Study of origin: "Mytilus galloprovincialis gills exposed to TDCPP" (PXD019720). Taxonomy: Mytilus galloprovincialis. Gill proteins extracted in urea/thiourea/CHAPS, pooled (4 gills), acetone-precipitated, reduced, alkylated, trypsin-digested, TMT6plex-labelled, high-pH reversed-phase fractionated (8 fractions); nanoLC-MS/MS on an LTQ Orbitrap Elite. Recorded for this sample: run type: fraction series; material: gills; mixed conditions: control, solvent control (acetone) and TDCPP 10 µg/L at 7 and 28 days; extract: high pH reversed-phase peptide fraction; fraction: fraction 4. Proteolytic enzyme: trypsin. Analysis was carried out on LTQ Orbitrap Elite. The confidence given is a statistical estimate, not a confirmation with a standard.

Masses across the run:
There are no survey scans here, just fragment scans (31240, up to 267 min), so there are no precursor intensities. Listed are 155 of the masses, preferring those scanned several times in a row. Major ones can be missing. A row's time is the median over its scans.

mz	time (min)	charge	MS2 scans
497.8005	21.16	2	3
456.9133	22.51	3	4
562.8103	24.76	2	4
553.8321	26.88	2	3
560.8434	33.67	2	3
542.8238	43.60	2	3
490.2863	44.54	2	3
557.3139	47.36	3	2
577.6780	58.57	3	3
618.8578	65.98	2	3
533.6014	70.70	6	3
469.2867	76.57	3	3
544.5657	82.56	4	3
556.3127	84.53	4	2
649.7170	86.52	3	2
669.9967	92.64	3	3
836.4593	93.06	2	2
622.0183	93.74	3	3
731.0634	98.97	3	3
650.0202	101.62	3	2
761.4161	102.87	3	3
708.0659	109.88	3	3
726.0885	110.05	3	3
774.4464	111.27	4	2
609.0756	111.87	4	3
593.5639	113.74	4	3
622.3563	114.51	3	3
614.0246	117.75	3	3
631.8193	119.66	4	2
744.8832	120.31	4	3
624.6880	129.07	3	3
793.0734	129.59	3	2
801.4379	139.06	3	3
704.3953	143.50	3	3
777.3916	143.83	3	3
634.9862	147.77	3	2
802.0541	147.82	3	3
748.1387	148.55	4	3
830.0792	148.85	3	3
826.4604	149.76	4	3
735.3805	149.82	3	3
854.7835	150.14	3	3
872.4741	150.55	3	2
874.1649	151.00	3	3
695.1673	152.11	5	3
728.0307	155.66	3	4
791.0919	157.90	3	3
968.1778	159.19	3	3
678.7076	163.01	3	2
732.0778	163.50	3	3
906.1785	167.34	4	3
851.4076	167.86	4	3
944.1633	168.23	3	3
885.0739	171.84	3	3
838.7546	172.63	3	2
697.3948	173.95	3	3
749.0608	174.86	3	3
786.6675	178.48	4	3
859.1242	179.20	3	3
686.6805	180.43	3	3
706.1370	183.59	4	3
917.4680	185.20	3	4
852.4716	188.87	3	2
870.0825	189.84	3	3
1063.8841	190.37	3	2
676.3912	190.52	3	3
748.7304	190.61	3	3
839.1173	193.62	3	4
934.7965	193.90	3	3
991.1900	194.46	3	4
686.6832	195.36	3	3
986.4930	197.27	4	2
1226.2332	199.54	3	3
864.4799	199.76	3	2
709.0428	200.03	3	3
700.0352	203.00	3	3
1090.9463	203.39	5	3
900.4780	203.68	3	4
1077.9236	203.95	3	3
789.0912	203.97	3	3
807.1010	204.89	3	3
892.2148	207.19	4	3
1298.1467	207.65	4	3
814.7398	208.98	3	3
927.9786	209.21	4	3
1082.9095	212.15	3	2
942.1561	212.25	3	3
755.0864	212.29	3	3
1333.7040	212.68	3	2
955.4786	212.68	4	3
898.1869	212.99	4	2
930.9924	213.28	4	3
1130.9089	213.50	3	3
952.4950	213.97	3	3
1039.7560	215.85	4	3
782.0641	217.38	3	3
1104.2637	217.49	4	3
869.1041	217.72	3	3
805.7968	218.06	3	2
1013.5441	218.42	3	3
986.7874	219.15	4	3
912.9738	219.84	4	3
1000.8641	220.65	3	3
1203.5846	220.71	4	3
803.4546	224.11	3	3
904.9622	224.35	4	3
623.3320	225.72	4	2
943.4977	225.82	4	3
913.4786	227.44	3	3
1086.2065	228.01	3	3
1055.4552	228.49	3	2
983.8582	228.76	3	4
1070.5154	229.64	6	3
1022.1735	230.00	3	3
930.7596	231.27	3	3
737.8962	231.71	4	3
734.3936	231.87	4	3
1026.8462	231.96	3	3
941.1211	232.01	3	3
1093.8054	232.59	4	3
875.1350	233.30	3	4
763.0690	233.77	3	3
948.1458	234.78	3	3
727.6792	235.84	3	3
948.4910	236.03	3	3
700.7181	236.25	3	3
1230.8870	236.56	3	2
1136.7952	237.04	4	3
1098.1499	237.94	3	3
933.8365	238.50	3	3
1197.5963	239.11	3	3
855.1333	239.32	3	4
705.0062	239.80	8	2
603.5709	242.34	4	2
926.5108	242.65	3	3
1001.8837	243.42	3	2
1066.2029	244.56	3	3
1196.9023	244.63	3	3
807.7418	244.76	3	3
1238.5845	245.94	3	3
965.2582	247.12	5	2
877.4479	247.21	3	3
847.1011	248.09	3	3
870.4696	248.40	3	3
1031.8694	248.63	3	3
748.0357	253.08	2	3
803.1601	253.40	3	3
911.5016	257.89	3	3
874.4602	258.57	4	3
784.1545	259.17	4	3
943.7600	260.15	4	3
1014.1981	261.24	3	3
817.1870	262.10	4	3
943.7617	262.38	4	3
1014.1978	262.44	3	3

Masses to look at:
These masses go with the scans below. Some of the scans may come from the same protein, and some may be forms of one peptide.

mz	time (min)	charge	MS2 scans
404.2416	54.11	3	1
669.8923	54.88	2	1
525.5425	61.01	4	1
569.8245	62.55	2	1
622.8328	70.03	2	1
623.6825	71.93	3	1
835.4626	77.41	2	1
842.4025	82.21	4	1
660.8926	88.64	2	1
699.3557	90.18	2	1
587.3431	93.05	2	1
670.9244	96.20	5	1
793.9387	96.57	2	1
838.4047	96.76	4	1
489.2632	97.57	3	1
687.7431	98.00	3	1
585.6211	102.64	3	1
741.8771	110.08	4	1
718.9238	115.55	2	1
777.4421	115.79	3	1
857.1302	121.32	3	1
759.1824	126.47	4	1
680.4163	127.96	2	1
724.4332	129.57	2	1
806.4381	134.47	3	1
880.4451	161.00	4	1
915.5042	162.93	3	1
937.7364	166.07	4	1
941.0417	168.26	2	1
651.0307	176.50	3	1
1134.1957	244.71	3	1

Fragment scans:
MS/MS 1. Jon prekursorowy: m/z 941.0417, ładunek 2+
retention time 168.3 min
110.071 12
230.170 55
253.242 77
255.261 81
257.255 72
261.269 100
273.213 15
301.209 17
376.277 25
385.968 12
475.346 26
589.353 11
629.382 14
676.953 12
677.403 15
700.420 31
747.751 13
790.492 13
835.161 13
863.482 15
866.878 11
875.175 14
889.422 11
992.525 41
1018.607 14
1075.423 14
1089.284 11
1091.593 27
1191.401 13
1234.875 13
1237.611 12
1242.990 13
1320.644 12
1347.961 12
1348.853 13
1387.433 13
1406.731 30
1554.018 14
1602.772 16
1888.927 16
Proposed sequence: (+229.16)-AISQAYEVLSDVK(+229.16)
Est. probability: 0.99
Protein: DnaJ homolog subfamily A member 1 (MGAL_10B072769, A0A8B6BTV6)
Assignments:
ion	m/z
intact tag	230.170
a1	273.213
b1	301.209
y1	376.277
y2	475.346
b4	629.382
y4	677.403
b5	700.420
y5	790.492
b6	863.482
b7	992.525
y7	1018.607
b8	1091.593
b11	1406.731

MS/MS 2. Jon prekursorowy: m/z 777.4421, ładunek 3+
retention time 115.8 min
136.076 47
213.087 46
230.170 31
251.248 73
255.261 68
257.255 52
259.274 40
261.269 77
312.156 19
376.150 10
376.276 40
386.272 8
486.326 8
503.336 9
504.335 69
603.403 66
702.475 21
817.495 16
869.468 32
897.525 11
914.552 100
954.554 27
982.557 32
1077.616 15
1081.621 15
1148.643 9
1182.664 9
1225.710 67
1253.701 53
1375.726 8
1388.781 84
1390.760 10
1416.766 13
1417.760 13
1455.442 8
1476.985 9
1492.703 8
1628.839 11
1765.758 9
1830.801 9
Proposed sequence: (+229.16)-RPEEQIVTAYPDVVQK(+229.16)
Est. probability: 0.99
Protein: protein-serine/threonine phosphatase (MGAL_10B065478, A0A8B6DY44)
Assignments:
ion	m/z
immonium Y	136.076
int PD	213.087
intact tag	230.170
int PDV	312.156
int YPD	376.150
y1	376.276
b1	386.272
y2-H2O	486.326
y2	504.335
y3	603.403
y4	702.475
y5	817.495
b5	869.468
y6-NH3	897.525
y6	914.552
a6	954.554
b6	982.557
y7	1077.616
b7	1081.621
y8	1148.643
b8	1182.664
a9	1225.710
b9	1253.701
a10	1388.781
b10	1416.766
b10 M+1	1417.760
b12	1628.839

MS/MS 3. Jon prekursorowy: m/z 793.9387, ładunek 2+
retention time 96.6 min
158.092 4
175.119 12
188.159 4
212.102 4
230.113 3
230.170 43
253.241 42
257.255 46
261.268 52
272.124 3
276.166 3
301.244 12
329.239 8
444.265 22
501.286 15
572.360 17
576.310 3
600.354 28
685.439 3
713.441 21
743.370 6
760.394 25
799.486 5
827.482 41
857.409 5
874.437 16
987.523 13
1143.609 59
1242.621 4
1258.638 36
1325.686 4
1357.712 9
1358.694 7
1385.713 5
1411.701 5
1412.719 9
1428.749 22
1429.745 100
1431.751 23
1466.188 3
Proposed sequence: (+229.16)-VDGVLNPSATQTR
Est. probability: 0.99
Protein: Heparan sulfate proteoglycan 2 (Perlecan) (MGAL_10B066868, A0A8B6E7A6)
Assignments:
ion	m/z
y1-NH3	158.092
y1	175.119
int NP	212.102
int TQ	230.113
intact tag	230.170
int DGV	272.124
y2	276.166
a1	301.244
b1	329.239
b2	444.265
b3	501.286
a4	572.360
y5	576.310
b4	600.354
a5	685.439
b5	713.441
y7-NH3	743.370
y7	760.394
a6	799.486
b6	827.482
y8-NH3	857.409
y8	874.437
y9	987.523
y11	1143.609
y12	1258.638

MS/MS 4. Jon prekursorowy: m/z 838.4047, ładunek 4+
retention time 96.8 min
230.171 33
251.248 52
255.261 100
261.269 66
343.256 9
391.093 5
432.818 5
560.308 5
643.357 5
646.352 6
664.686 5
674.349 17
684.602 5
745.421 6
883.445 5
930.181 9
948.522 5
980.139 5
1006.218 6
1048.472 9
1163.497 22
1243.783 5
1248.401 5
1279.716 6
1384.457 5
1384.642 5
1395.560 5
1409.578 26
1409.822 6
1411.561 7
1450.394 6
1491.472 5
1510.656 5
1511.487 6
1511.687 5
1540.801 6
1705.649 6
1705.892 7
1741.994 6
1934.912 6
Proposed sequence: (+229.16)-IC(+57.02)GNVC(+57.02)DDMDGTEK(+229.16)EC(+57.02)DC(+57.02)K(+229.16)K(+229.16)
Est. probability: 0.90
Protein: Uncharacterized protein (MGAL_10B083169, A0A8B6CU91)
Assignments:
ion	m/z
intact tag	230.171
b1	343.256
b3	560.308
a4	646.352
b4	674.349
b7	1048.472
b8	1163.497
b10	1409.578

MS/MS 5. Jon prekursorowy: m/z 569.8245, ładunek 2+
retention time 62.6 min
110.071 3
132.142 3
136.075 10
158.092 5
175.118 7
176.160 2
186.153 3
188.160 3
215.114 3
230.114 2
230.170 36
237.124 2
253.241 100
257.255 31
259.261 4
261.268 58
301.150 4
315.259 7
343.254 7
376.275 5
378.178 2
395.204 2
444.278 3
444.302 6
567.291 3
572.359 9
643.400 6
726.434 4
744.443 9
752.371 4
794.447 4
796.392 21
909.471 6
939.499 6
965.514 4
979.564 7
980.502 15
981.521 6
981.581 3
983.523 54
Proposed sequence: (+229.16)-ITQATYGR
Est. probability: 0.99
Protein: Uncharacterized protein (MGAL_10B052221, A0A8B6EBH7)
Assignments:
ion	m/z
immonium Y	136.075
y1-NH3	158.092
y1	175.118
y2-NH3	215.114
intact tag	230.170
int TQA	301.150
a1	315.259
b1	343.254
y3-NH3	378.178
y3	395.204
b2	444.302
y5	567.291
b3	572.359
b4	643.400
b5-H2O	726.434
b5	744.443
y7	796.392

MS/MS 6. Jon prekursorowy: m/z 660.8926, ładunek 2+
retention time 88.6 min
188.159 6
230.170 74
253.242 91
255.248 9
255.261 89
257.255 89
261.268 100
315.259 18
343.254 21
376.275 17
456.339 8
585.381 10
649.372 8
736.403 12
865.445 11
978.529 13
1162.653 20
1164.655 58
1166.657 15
Proposed sequence: (+229.16)-LLESGSEK(+229.16)
Est. probability: 0.99
Protein: non-specific serine/threonine protein kinase (MGAL_10B070590, A0A8B6CAA1)
Assignments:
ion	m/z
intact tag	230.170
a1	315.259
b1	343.254
y1	376.275
b2	456.339
b3	585.381
y4	649.372
y5	736.403
y6	865.445
y7	978.529

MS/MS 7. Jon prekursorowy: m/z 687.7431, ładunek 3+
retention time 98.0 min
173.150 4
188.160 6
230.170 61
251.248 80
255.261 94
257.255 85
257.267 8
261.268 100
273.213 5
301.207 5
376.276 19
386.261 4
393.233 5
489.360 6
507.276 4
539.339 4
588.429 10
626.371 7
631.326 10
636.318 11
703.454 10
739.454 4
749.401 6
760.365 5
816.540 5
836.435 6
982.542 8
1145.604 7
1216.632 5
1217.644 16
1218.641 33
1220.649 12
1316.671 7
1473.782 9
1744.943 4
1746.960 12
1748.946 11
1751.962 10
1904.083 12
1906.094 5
Proposed sequence: (+229.16)-ASAGDEK(+229.16)QIDVIK(+229.16)
Est. probability: 0.90
Protein: EF-hand domain-containing protein (MGAL_10B006061, A0A8B6FWZ8)
Assignments:
ion	m/z
intact tag	230.170
a1	273.213
b1	301.207
y1	376.276
y2	489.360
y3	588.429
b5	631.326
y4	703.454
b6	760.365
y5	816.540
b10	1473.782

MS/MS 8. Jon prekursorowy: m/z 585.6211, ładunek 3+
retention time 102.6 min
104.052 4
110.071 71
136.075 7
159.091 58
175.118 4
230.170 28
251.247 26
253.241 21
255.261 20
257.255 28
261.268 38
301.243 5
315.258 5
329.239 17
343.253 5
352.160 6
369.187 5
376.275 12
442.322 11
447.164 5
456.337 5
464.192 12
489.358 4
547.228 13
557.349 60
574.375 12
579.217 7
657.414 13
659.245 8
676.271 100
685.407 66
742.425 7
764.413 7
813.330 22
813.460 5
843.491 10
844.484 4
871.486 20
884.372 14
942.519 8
Proposed sequence: (+229.16)-VLDQWAHPDRC(+57.02)E
Est. probability: 0.99
Protein: NADP-dependent oxidoreductase domain-containing protein (MGAL_10B014845, A0A8B6GIM7)
Assignments:
ion	m/z
immonium H	110.071
immonium W	159.091
intact tag	230.170
a1	301.243
b1	329.239
int PDR	369.187
b2	442.322
y3-NH3	447.164
y3	464.192
b3	557.349
y4	579.217
a4	657.414
y5-NH3	659.245
y5	676.271
b4	685.407
y6	813.330
a5	843.491
b5	871.486
y7	884.372
b6	942.519

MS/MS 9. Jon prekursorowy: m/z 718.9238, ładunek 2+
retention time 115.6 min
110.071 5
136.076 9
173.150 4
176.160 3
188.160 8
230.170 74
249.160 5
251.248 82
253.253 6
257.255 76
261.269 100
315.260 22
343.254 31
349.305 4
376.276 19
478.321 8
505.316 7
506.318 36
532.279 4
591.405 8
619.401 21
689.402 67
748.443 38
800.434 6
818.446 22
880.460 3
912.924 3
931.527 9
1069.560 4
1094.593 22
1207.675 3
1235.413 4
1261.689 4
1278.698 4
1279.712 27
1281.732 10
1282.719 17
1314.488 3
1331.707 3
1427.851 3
Proposed sequence: (+229.16)-LYLEPSEK(+229.16)
Est. probability: 0.99
Protein: Cytoplasmic FMR1-interacting protein (MGAL_10B046681, A0A8B6F6V8)
Assignments:
ion	m/z
immonium Y	136.076
intact tag	230.170
a1	315.260
b1	343.254
y1	376.276
a2	478.321
y2	505.316
b2	506.318
a3	591.405
b3	619.401
y4	689.402
b4	748.443
y5-H2O	800.434
y5	818.446
y6	931.527
y7	1094.593

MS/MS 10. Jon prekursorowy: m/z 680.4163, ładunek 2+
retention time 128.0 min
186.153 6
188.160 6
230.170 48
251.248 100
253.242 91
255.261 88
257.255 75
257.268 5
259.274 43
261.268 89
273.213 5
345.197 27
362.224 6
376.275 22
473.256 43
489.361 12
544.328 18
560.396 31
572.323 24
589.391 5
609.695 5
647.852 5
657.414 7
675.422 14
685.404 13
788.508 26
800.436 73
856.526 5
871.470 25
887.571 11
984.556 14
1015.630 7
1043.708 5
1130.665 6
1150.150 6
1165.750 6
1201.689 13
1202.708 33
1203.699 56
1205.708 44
Proposed sequence: (+229.16)-DQVLDALK(+229.16)
Est. probability: 0.99
Protein: NADH dehydrogenase [ubiquinone] 1 alpha subcomplex subunit 2 (MGAL_10B011234, A0A8B6D4K7)
Assignments:
ion	m/z
intact tag	230.170
b1	345.197
y1	376.275
b2	473.256
y2	489.361
a3	544.328
y3	560.396
b3	572.323
y4-H2O	657.414
y4	675.422
b4	685.404
y5	788.508
b5	800.436
b6	871.470
y6	887.571
b7	984.556
y7	1015.630

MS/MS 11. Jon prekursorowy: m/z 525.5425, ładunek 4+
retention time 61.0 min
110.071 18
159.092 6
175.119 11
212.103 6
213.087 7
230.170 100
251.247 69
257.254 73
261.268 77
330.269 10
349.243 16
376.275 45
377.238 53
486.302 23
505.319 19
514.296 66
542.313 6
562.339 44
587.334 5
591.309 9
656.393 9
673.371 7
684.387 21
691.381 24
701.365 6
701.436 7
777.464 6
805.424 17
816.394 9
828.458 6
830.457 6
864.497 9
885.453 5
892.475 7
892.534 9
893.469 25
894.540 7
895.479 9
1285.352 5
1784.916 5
Proposed sequence: (+229.16)-FHPDK(+229.16)NPNEGEK(+229.16)
Est. probability: 0.99
Protein: DnaJ homolog subfamily A member 1 (MGAL_10B072769, A0A8B6BTV6)
Assignments:
ion	m/z
immonium H	110.071
intact tag	230.170
a1	349.243
y1	376.275
b1	377.238
a2	486.302
y2	505.319
b2	514.296
y3	562.339
int DK(+229.16)N	587.334
y4-H2O	673.371
int PDK(+229.16)N	684.387
y4	691.381
y5	805.424
y6-NH3	885.453
int PDK(+229.16)NPN	895.479

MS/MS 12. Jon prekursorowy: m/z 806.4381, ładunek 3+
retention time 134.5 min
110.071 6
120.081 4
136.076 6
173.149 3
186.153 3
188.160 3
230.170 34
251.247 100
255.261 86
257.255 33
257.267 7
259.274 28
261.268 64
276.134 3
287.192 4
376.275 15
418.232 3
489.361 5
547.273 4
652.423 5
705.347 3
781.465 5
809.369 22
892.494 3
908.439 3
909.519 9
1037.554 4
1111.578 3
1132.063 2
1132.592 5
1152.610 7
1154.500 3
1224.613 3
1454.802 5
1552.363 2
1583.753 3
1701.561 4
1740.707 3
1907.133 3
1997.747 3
Proposed sequence: (+229.16)-GMEFDVK(+229.16)NEQEYLK(+229.16)
Est. probability: 0.99
Protein: B box-type domain-containing protein (MGAL_10B085314, A0A8B6GPE8)
Assignments:
ion	m/z
immonium F	120.081
immonium Y	136.076
intact tag	230.170
b1	287.192
y1	376.275
b2	418.232
y2	489.361
b3	547.273
y3	652.423
y4	781.465
b5	809.369
y5-NH3	892.494
b6	908.439
y5	909.519
y7	1152.610

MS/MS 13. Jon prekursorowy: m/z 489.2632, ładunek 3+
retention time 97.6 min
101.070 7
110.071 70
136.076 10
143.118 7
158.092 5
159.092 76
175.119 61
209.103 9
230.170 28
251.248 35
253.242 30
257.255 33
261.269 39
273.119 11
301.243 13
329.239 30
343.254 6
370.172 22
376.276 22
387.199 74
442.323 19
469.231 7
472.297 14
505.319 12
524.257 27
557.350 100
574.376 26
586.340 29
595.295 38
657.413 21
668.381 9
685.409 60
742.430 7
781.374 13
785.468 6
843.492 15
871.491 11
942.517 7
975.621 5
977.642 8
Against scan 8, the neutral mass is about 289.07 Da lighter. Shared peaks include that scan's b1, b2, b3, b4, b5 and b6. Moved by the same mass: that scan's y3 to 175.119 (y1 here), y5 to 387.199 (y3 here), y6 to 524.257 (y4 here), y7 to 595.295 (y5 here).
Proposed sequence: (+229.16)-VLDQWAHPDR
Est. probability: 0.99
Protein: NADP-dependent oxidoreductase domain-containing protein (MGAL_10B014845, A0A8B6GIM7)
Assignments:
ion	m/z
immonium Q	101.070
immonium H	110.071
y1-NH3	158.092
immonium W	159.092
y1	175.119
int AH	209.103
intact tag	230.170
y2-NH3	273.119
a1	301.243
b1	329.239
y3-NH3	370.172
y3	387.199
b2	442.323
y4	524.257
b3	557.350
y5	595.295
a4	657.413
b4-NH3	668.381
b4	685.409
y6	781.374
a5	843.492
b5	871.491
b6	942.517

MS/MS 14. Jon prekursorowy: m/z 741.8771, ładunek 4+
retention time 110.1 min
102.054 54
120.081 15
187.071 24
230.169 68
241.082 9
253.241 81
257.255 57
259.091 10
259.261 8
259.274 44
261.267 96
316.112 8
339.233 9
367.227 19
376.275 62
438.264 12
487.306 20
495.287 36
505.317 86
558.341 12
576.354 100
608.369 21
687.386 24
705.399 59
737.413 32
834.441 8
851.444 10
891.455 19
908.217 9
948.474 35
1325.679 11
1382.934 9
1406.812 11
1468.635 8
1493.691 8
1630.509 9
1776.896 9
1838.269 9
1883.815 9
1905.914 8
Proposed sequence: (+229.16)-HAGIEMAK(+229.16)EEFGEEGGEEAEK(+229.16)
Est. probability: 0.99
Protein: Uncharacterized protein (MGAL_10B083169, A0A8B6CU91)
Assignments:
ion	m/z
immonium E	102.054
immonium F	120.081
int GE	187.071
intact tag	230.169
int EE-H2O	241.082
int EE	259.091
int GEE	316.112
a1	339.233
b1	367.227
y1	376.275
b2	438.264
y2-H2O	487.306
b3	495.287
y2	505.317
y3-H2O	558.341
y3	576.354
b4	608.369
y4-H2O	687.386
y4	705.399
b5	737.413
y5	834.441
b11 2+	851.444
y6	891.455
y7	948.474

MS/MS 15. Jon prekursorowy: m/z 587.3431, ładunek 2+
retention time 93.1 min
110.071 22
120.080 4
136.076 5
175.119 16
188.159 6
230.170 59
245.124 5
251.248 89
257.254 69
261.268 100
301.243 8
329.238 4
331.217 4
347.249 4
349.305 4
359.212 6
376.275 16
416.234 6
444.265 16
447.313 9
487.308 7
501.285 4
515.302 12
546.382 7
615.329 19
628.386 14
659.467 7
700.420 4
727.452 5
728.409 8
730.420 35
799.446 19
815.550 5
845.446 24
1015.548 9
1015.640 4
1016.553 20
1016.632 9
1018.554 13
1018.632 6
Proposed sequence: (+229.16)-VN(+0.98)GNLALSR
Est. probability: 0.99
Protein: protein-serine/threonine phosphatase (MGAL_10B065478, A0A8B6DY44)
Assignments:
ion	m/z
y1	175.119
intact tag	230.170
y2-NH3	245.124
a1	301.243
b1	329.238
b2	444.265
b3	501.285
b4	615.329
a5	700.420
b5	728.409
y7	730.420
b6	799.446
y8	845.446

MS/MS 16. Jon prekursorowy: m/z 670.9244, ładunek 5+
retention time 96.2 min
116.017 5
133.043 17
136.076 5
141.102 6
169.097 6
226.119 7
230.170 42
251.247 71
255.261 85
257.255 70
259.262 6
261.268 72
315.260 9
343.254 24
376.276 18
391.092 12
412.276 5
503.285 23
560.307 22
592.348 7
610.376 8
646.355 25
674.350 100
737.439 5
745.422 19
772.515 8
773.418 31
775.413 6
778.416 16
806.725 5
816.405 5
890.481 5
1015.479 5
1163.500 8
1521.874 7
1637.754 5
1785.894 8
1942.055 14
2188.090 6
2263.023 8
The same neutral mass as scan 4, at another charge. Shared peaks include scan 4's b1, b3, b4 and b8.
Proposed sequence: (+229.16)-IC(+57.02)GNVC(+57.02)DDMDGTEK(+229.16)EC(+57.02)DC(+57.02)K(+229.16)K(+229.16)
Est. probability: 0.90
Protein: Uncharacterized protein (MGAL_10B083169, A0A8B6CU91)
Assignments:
ion	m/z
immonium C(cam)	133.043
intact tag	230.170
a1	315.260
b1	343.254
y1	376.276
int C(+57.02)DD	391.092
b2	503.285
b3	560.307
a4	646.355
b4	674.350
a5	745.422
b5	773.418
y14 3+	806.725
b8	1163.500
y12	2188.090

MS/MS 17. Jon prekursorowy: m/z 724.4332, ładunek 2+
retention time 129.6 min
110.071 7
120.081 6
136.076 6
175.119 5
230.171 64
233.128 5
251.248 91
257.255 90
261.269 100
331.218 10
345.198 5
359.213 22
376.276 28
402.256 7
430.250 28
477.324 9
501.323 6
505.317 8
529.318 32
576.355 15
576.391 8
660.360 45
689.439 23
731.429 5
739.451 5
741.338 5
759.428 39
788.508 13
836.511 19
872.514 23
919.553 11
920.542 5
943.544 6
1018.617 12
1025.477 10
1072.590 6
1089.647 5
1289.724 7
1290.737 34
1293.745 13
Proposed sequence: (+229.16)-EAVMVLAEK(+229.16)
Est. probability: 0.99
Protein: Solute carrier family 35 (GDP-fucose transporter), member C1 (MGAL_10B078725, A0A8B6G6B3)
Assignments:
ion	m/z
intact tag	230.171
a1	331.218
b1	359.213
y1	376.276
a2	402.256
b2	430.250
a3	501.323
y2	505.317
b3	529.318
y3	576.355
b4	660.360
y4	689.439
a5	731.429
b5	759.428
y5	788.508
b6	872.514
y6	919.553
b7	943.544
y7	1018.617
b8	1072.590
y8	1089.647

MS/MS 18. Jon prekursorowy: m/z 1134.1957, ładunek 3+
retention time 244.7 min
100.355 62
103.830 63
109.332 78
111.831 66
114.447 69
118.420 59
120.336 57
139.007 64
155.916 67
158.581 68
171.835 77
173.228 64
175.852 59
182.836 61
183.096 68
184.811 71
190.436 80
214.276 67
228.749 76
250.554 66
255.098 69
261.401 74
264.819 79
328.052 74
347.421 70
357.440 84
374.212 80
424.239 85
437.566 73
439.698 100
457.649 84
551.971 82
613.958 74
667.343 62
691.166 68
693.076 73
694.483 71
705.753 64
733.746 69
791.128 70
Proposed sequence: no peptide assigned

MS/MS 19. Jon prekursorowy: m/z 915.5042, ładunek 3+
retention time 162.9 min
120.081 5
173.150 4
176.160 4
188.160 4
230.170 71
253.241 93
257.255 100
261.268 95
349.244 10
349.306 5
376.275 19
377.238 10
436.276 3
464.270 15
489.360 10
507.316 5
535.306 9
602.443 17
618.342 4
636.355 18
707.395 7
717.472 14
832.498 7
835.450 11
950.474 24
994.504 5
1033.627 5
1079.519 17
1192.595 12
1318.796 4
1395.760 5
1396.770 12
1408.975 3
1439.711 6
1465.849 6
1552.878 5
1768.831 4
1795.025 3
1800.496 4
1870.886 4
Proposed sequence: (+229.16)-FSATAQDELSFEK(+229.16)DDILK(+229.16)
Est. probability: 0.99
Protein: Growth factor receptor-binding protein 2 (MGAL_10B069296, A0A8B6FJI3)
Assignments:
ion	m/z
immonium F	120.081
intact tag	230.170
a1	349.244
y1	376.275
b1	377.238
a2	436.276
b2	464.270
y2	489.360
a3	507.316
b3	535.306
y3	602.443
b4-H2O	618.342
b4	636.355
b5	707.395
y4	717.472
y5	832.498
b6	835.450
b7	950.474
b8	1079.519
b9	1192.595
y7	1318.796
y11	1795.025

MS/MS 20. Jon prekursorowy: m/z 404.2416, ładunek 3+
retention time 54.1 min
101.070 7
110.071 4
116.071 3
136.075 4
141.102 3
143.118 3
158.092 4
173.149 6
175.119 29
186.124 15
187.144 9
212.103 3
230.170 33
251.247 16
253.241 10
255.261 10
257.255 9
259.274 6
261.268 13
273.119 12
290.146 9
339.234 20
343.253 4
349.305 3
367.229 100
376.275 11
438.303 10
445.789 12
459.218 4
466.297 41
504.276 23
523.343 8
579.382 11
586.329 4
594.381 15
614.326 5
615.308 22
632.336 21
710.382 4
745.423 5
Proposed sequence: (+229.16)-HVLQTIDR
Est. probability: 0.99
Protein: B box-type domain-containing protein (MGAL_10B085314, A0A8B6GPE8)
Assignments:
ion	m/z
immonium Q	101.070
immonium H	110.071
y1-NH3	158.092
y1	175.119
intact tag	230.170
y2-NH3	273.119
y2	290.146
a1	339.234
b1	367.229
a2	438.303
b2	466.297
y4	504.276
b3	579.382
y5-H2O	614.326
y5-NH3	615.308
y5	632.336
y6	745.423

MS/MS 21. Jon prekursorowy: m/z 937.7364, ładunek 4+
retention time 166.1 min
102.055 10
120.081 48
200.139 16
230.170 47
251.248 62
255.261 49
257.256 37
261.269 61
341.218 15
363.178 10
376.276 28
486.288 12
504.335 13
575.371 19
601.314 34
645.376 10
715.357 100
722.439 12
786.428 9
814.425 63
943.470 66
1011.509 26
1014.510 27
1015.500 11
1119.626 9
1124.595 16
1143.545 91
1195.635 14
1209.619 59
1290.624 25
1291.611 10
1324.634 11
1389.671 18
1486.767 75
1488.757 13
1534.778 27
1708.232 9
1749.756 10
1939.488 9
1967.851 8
Proposed sequence: (+229.16)-ANADNVEAEFVVESAEK(+229.16)PGHAIC(+57.02)EFAQK(+229.16)
Est. probability: 0.99
Protein: UspA domain-containing protein (MGAL_10B072729, A0A8B6GM25)
Assignments:
ion	m/z
immonium E	102.055
immonium F	120.081
intact tag	230.170
int PGHA	363.178
y1	376.276
b3	486.288
y2	504.335
y3	575.371
b4	601.314
int SAEK(+229.16)	645.376
b5	715.357
y4	722.439
a6	786.428
b6	814.425
b7	943.470
y6	1011.509
b8	1014.510
y7	1124.595
b9	1143.545
y8	1195.635
b10	1290.624
b11	1389.671
y11	1486.767
b12	1488.757

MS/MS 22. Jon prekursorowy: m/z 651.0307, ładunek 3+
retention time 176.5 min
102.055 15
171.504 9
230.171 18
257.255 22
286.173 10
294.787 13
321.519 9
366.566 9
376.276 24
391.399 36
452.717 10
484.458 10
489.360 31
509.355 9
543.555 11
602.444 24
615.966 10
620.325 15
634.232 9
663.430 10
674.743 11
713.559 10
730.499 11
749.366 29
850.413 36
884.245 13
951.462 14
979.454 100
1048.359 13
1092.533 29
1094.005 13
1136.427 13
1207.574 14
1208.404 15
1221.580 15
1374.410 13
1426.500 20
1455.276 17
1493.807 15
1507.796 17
Proposed sequence: (+229.16)-NFEETELEQLIK(+229.16)
Est. probability: 0.99
Protein: EF-hand domain-containing protein (MGAL_10B006061, A0A8B6FWZ8)
Assignments:
ion	m/z
immonium E	102.055
intact tag	230.171
y1	376.276
y2	489.360
y3	602.444
b3	620.325
y4	730.499
b4	749.366
b5	850.413
a6	951.462
b6	979.454
b7	1092.533
b8	1221.580

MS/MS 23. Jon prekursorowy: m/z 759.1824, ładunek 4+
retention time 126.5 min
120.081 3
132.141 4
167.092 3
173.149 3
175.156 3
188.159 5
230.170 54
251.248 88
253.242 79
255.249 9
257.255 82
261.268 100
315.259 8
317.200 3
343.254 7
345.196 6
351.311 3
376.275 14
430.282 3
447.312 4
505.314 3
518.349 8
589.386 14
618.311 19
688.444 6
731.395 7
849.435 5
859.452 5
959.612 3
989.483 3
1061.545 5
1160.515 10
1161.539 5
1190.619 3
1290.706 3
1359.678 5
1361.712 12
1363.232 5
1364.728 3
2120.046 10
Proposed sequence: (+229.16)-IC(+57.02)DIQEGDK(+229.16)ADVDK(+229.16)AVAAAK(+229.16)
Est. probability: 0.90
Protein: aldehyde dehydrogenase (NAD(+)) (MGAL_10B092380A, A0A8B6DRQ8)
Assignments:
ion	m/z
intact tag	230.170
a1	315.259
b1	343.254
y1	376.275
y2-NH3	430.282
y2	447.312
y3	518.349
y4	589.386
b3	618.311
b4	731.395
b5	859.452

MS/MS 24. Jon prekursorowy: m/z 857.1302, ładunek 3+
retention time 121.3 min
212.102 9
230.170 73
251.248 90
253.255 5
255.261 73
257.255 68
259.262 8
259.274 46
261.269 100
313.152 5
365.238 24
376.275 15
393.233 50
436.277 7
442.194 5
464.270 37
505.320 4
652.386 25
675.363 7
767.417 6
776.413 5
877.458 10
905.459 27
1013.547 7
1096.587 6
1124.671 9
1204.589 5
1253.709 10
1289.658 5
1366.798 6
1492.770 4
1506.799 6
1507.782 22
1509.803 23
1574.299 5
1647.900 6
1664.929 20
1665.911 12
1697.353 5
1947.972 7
Proposed sequence: (+229.16)-YAPNTEPNSIEK(+229.16)DFEK(+229.16)
Est. probability: 0.99
Protein: Glutathione peroxidase (I6SBG2)
Assignments:
ion	m/z
intact tag	230.170
int PNT	313.152
a1	365.238
y1	376.275
b1	393.233
a2	436.277
int PNTE	442.194
b2	464.270
y2	505.320
y3	652.386
b4	675.363
y4	767.417
b5	776.413
a6	877.458
b6	905.459
y5	1124.671
y6	1253.709
y7	1366.798
y10-NH3	1647.900
y10	1664.929

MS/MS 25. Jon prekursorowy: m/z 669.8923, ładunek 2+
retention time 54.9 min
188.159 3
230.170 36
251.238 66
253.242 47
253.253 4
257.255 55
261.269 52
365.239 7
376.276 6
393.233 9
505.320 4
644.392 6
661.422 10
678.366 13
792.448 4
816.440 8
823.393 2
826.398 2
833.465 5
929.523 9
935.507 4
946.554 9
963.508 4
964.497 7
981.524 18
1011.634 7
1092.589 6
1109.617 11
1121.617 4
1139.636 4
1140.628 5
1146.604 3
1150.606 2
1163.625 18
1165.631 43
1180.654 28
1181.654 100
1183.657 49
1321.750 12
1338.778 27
Proposed sequence: (+229.16)-YLGDREK(+229.16)
Est. probability: 0.90
Protein: Uncharacterized protein (MGAL_10B083169, A0A8B6CU91)
Assignments:
ion	m/z
intact tag	230.170
a1	365.239
y1	376.276
b1	393.233
y2	505.320
y3-NH3	644.392
y3	661.422
b4	678.366
y5-NH3	816.440
y5	833.465
y6-NH3	929.523
y6	946.554
b6	963.508
parent	1338.778

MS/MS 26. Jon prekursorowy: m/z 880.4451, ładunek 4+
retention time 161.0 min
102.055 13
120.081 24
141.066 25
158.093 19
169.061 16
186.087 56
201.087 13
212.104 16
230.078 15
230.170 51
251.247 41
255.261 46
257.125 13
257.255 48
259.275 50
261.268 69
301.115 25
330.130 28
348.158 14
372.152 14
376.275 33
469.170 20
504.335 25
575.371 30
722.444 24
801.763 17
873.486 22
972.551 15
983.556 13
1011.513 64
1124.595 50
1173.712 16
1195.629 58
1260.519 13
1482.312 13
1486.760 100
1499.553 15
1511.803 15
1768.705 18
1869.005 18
Relative to scan 21, this peptide measures about 229.17 Da lighter. Shared peaks include scan 21's y1, y2, y3, y4, y6, y7, y8 and y11. Moved by the same mass: that scan's b3 to 257.125, b4 to 372.152.
Proposed sequence: ANADNVEAEFVVESAEK(+229.16)PGHAIC(+57.02)EFAQK(+229.16)
Est. probability: 0.90
Protein: UspA domain-containing protein (MGAL_10B072729, A0A8B6GM25)
Assignments:
ion	m/z
immonium E	102.055
immonium F	120.081
a2	158.093
b2-NH3	169.061
b2	186.087
int EA	201.087
int DN	230.078
intact tag	230.170
b3	257.125
int NAD	301.115
int EAE	330.130
int AEF	348.158
b4	372.152
y1	376.275
b5-NH3	469.170
y2	504.335
y3	575.371
y4	722.444
y6	1011.513
y7	1124.595
y8	1195.629
y11	1486.760

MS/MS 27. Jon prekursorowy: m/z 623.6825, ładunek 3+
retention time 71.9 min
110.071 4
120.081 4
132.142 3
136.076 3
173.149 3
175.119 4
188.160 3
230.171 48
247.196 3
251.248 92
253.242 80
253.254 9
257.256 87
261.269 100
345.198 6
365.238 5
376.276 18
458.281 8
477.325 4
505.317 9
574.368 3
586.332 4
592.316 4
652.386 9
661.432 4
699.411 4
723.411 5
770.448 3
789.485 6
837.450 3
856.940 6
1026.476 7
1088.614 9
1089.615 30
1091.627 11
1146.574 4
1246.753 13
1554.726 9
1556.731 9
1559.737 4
Proposed sequence: (+229.16)-DK(+229.16)SNENAFEK(+229.16)
Est. probability: 0.90
Protein: B box-type domain-containing protein (MGAL_10B075334, A0A8B6CS88)
Assignments:
ion	m/z
immonium F	120.081
intact tag	230.171
b1	345.198
y1	376.276
y2	505.317
y3	652.386
y4	723.411
b3	789.485
y5	837.450

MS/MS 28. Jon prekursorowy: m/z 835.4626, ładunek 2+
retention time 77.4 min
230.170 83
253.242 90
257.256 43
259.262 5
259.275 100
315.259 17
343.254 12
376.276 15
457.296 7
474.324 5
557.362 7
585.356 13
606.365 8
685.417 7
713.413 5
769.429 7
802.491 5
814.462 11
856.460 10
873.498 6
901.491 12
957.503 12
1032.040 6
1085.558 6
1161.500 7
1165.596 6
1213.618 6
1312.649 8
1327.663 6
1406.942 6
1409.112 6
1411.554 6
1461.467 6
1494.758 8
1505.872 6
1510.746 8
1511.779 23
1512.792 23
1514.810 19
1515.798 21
Proposed sequence: (+229.16)-INQQTSYTEK(+229.16)
Est. probability: 0.99
Protein: DUF4476 domain-containing protein (MGAL_10B066560, A0A8B6H7A5)
Assignments:
ion	m/z
intact tag	230.170
a1	315.259
b1	343.254
y1	376.276
b2	457.296
a3	557.362
b3	585.356
y3	606.365
a4	685.417
b4	713.413
y4	769.429
b5	814.462
y5	856.460
a6	873.498
b6	901.491
y6	957.503
y7	1085.558
b8	1165.596
y8	1213.618
y9	1327.663

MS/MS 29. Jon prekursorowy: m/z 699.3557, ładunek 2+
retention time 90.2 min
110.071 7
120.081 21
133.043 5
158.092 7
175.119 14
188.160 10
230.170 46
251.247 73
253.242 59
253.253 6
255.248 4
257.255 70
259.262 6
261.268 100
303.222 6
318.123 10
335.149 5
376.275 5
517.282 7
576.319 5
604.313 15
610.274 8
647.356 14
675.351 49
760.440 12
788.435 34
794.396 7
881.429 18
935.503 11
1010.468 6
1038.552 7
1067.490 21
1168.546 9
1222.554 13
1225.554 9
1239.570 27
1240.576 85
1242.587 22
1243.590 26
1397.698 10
Proposed sequence: (+229.16)-TGESALFQC(+57.02)R
Est. probability: 0.99
Protein: Heparan sulfate proteoglycan 2 (Perlecan) (MGAL_10B066868, A0A8B6E7A6)
Assignments:
ion	m/z
immonium F	120.081
immonium C(cam)	133.043
y1-NH3	158.092
y1	175.119
intact tag	230.170
a1	303.222
y2-NH3	318.123
y2	335.149
b3	517.282
a4	576.319
b4	604.313
y4	610.274
a5	647.356
b5	675.351
a6	760.440
b6	788.435
y6	794.396
y7	881.429
b7	935.503
y8	1010.468
y9	1067.490
parent	1397.698

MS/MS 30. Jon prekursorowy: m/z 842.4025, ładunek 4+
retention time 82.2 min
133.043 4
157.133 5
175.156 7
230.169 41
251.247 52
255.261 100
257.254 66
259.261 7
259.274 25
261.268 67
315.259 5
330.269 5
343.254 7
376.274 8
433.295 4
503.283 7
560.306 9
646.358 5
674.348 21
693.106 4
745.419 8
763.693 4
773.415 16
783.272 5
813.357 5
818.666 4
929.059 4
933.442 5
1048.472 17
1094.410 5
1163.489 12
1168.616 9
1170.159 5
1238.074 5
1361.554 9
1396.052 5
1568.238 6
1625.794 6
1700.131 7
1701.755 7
Relative to scan 4, the neutral mass is about 15.99 Da heavier. Shared peaks include that scan's b1, b3, b4, b7 and b8.
Proposed sequence: (+229.16)-IC(+57.02)GNVC(+57.02)DDM(+15.99)DGTEK(+229.16)EC(+57.02)DC(+57.02)K(+229.16)K(+229.16)
Est. probability: 0.99
Protein: Uncharacterized protein (MGAL_10B083169, A0A8B6CU91)
Assignments:
ion	m/z
immonium C(cam)	133.043
intact tag	230.169
a1	315.259
b1	343.254
y1	376.274
b2	503.283
b3	560.306
b4	674.348
a5	745.419
b5	773.415
b6	933.442
b7	1048.472
b8	1163.489
y5	1168.616
b10-CH4SO	1361.554

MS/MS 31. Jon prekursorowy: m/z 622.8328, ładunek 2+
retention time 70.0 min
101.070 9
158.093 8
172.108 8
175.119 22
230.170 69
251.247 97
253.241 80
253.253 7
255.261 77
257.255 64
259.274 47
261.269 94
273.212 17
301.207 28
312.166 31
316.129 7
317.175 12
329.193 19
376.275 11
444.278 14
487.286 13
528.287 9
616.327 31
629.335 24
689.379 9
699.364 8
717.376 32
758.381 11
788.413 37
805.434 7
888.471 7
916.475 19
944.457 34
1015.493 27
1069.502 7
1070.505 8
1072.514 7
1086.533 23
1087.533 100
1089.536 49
Proposed sequence: (+229.16)-AWETAQPGR
Est. probability: 0.99
Protein: Androglobin (MGAL_10B065436, A0A8B6EPP0)
Assignments:
ion	m/z
immonium Q	101.070
y1-NH3	158.093
y1	175.119
intact tag	230.170
a1	273.212
b1	301.207
y3-NH3	312.166
y3	329.193
b2	487.286
y5	528.287
b3	616.327
y6	629.335
a4	689.379
b4-H2O	699.364
b4	717.376
y7	758.381
b5	788.413
a6	888.471
b6	916.475
y8	944.457

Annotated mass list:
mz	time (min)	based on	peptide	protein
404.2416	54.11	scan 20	(+229.16)-HVLQTIDR	B box-type domain-containing protein (A0A8B6GPE8)
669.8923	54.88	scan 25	(+229.16)-YLGDREK(+229.16)	Uncharacterized protein (A0A8B6CU91)
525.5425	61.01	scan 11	(+229.16)-FHPDK(+229.16)NPNEGEK(+229.16)	DnaJ homolog subfamily A member 1 (A0A8B6BTV6)
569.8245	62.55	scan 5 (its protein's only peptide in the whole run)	(+229.16)-ITQATYGR	Uncharacterized protein (A0A8B6EBH7) (rests on one peptide)
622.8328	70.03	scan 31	(+229.16)-AWETAQPGR	Androglobin (A0A8B6EPP0)
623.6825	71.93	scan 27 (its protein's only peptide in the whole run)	(+229.16)-DK(+229.16)SNENAFEK(+229.16)	B box-type domain-containing protein (A0A8B6CS88) (rests on one peptide)
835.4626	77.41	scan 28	(+229.16)-INQQTSYTEK(+229.16)	DUF4476 domain-containing protein (A0A8B6H7A5)
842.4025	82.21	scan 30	(+229.16)-IC(+57.02)GNVC(+57.02)DDM(+15.99)DGTEK(+229.16)EC(+57.02)DC(+57.02)K(+229.16)K(+229.16)	Uncharacterized protein (A0A8B6CU91)
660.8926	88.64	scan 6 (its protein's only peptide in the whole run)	(+229.16)-LLESGSEK(+229.16)	non-specific serine/threonine protein kinase (A0A8B6CAA1) (rests on one peptide)
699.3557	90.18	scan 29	(+229.16)-TGESALFQC(+57.02)R	Heparan sulfate proteoglycan 2 (Perlecan) (A0A8B6E7A6)
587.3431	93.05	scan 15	(+229.16)-VN(+0.98)GNLALSR	protein-serine/threonine phosphatase (A0A8B6DY44)
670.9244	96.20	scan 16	(+229.16)-IC(+57.02)GNVC(+57.02)DDMDGTEK(+229.16)EC(+57.02)DC(+57.02)K(+229.16)K(+229.16)	Uncharacterized protein (A0A8B6CU91)
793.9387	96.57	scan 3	(+229.16)-VDGVLNPSATQTR	Heparan sulfate proteoglycan 2 (Perlecan) (A0A8B6E7A6)
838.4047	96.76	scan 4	(+229.16)-IC(+57.02)GNVC(+57.02)DDMDGTEK(+229.16)EC(+57.02)DC(+57.02)K(+229.16)K(+229.16)	Uncharacterized protein (A0A8B6CU91)
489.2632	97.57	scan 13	(+229.16)-VLDQWAHPDR	NADP-dependent oxidoreductase domain-containing protein (A0A8B6GIM7)
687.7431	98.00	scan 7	(+229.16)-ASAGDEK(+229.16)QIDVIK(+229.16)	EF-hand domain-containing protein (A0A8B6FWZ8)
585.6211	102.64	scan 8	(+229.16)-VLDQWAHPDRC(+57.02)E	NADP-dependent oxidoreductase domain-containing protein (A0A8B6GIM7)
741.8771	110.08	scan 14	(+229.16)-HAGIEMAK(+229.16)EEFGEEGGEEAEK(+229.16)	Uncharacterized protein (A0A8B6CU91)
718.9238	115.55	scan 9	(+229.16)-LYLEPSEK(+229.16)	Cytoplasmic FMR1-interacting protein (A0A8B6F6V8)
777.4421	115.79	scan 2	(+229.16)-RPEEQIVTAYPDVVQK(+229.16)	protein-serine/threonine phosphatase (A0A8B6DY44)
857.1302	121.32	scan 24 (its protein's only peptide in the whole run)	(+229.16)-YAPNTEPNSIEK(+229.16)DFEK(+229.16)	Glutathione peroxidase (I6SBG2) (rests on one peptide)
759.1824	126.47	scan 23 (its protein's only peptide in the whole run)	(+229.16)-IC(+57.02)DIQEGDK(+229.16)ADVDK(+229.16)AVAAAK(+229.16)	aldehyde dehydrogenase (NAD(+)) (A0A8B6DRQ8) (rests on one peptide)
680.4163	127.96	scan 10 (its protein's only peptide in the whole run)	(+229.16)-DQVLDALK(+229.16)	NADH dehydrogenase [ubiquinone] 1 alpha subcomplex subunit 2 (A0A8B6D4K7) (rests on one peptide)
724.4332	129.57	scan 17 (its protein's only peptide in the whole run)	(+229.16)-EAVMVLAEK(+229.16)	Solute carrier family 35 (GDP-fucose transporter), member C1 (A0A8B6G6B3) (rests on one peptide)
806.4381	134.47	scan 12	(+229.16)-GMEFDVK(+229.16)NEQEYLK(+229.16)	B box-type domain-containing protein (A0A8B6GPE8)
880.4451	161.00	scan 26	ANADNVEAEFVVESAEK(+229.16)PGHAIC(+57.02)EFAQK(+229.16)	UspA domain-containing protein (A0A8B6GM25)
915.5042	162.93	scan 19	(+229.16)-FSATAQDELSFEK(+229.16)DDILK(+229.16)	Growth factor receptor-binding protein 2 (A0A8B6FJI3)
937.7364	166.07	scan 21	(+229.16)-ANADNVEAEFVVESAEK(+229.16)PGHAIC(+57.02)EFAQK(+229.16)	UspA domain-containing protein (A0A8B6GM25)
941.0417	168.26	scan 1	(+229.16)-AISQAYEVLSDVK(+229.16)	DnaJ homolog subfamily A member 1 (A0A8B6BTV6)
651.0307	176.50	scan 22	(+229.16)-NFEETELEQLIK(+229.16)	EF-hand domain-containing protein (A0A8B6FWZ8)
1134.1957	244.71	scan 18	not assigned	-

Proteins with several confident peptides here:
- Scans 1 and 11: 2 peptides of DnaJ homolog subfamily A member 1 (MGAL_10B072769, A0A8B6BTV6). These scans cover residues 33-44 and 47-59 of its 400 residues.
- Scans 2 and 15: 2 peptides of protein-serine/threonine phosphatase (MGAL_10B065478, A0A8B6DY44). These scans cover residues 177-185 and 199-214 of its 336 residues.
- Scans 3 and 29: 2 peptides of Heparan sulfate proteoglycan 2 (Perlecan) (MGAL_10B066868, A0A8B6E7A6). These scans cover residues 365-374 and 658-670 of its 1704 residues.
- Scans 4, 14, 16, 25 and 30: 3 peptides of Uncharacterized protein (MGAL_10B083169, A0A8B6CU91). These scans cover residues 65-71, 76-96 and 171-190 of its 242 residues.
- Scans 7 and 22: 2 peptides of EF-hand domain-containing protein (MGAL_10B006061, A0A8B6FWZ8). These scans cover residues 353-377 of its 390 residues.
- Scans 8 and 13: 2 peptides of NADP-dependent oxidoreductase domain-containing protein (MGAL_10B014845, A0A8B6GIM7). These scans cover residues 151-162 of its 162 residues.
- Scans 12 and 20: 2 peptides of B box-type domain-containing protein (MGAL_10B085314, A0A8B6GPE8). These scans cover residues 132-139 and 234-247 of its 315 residues.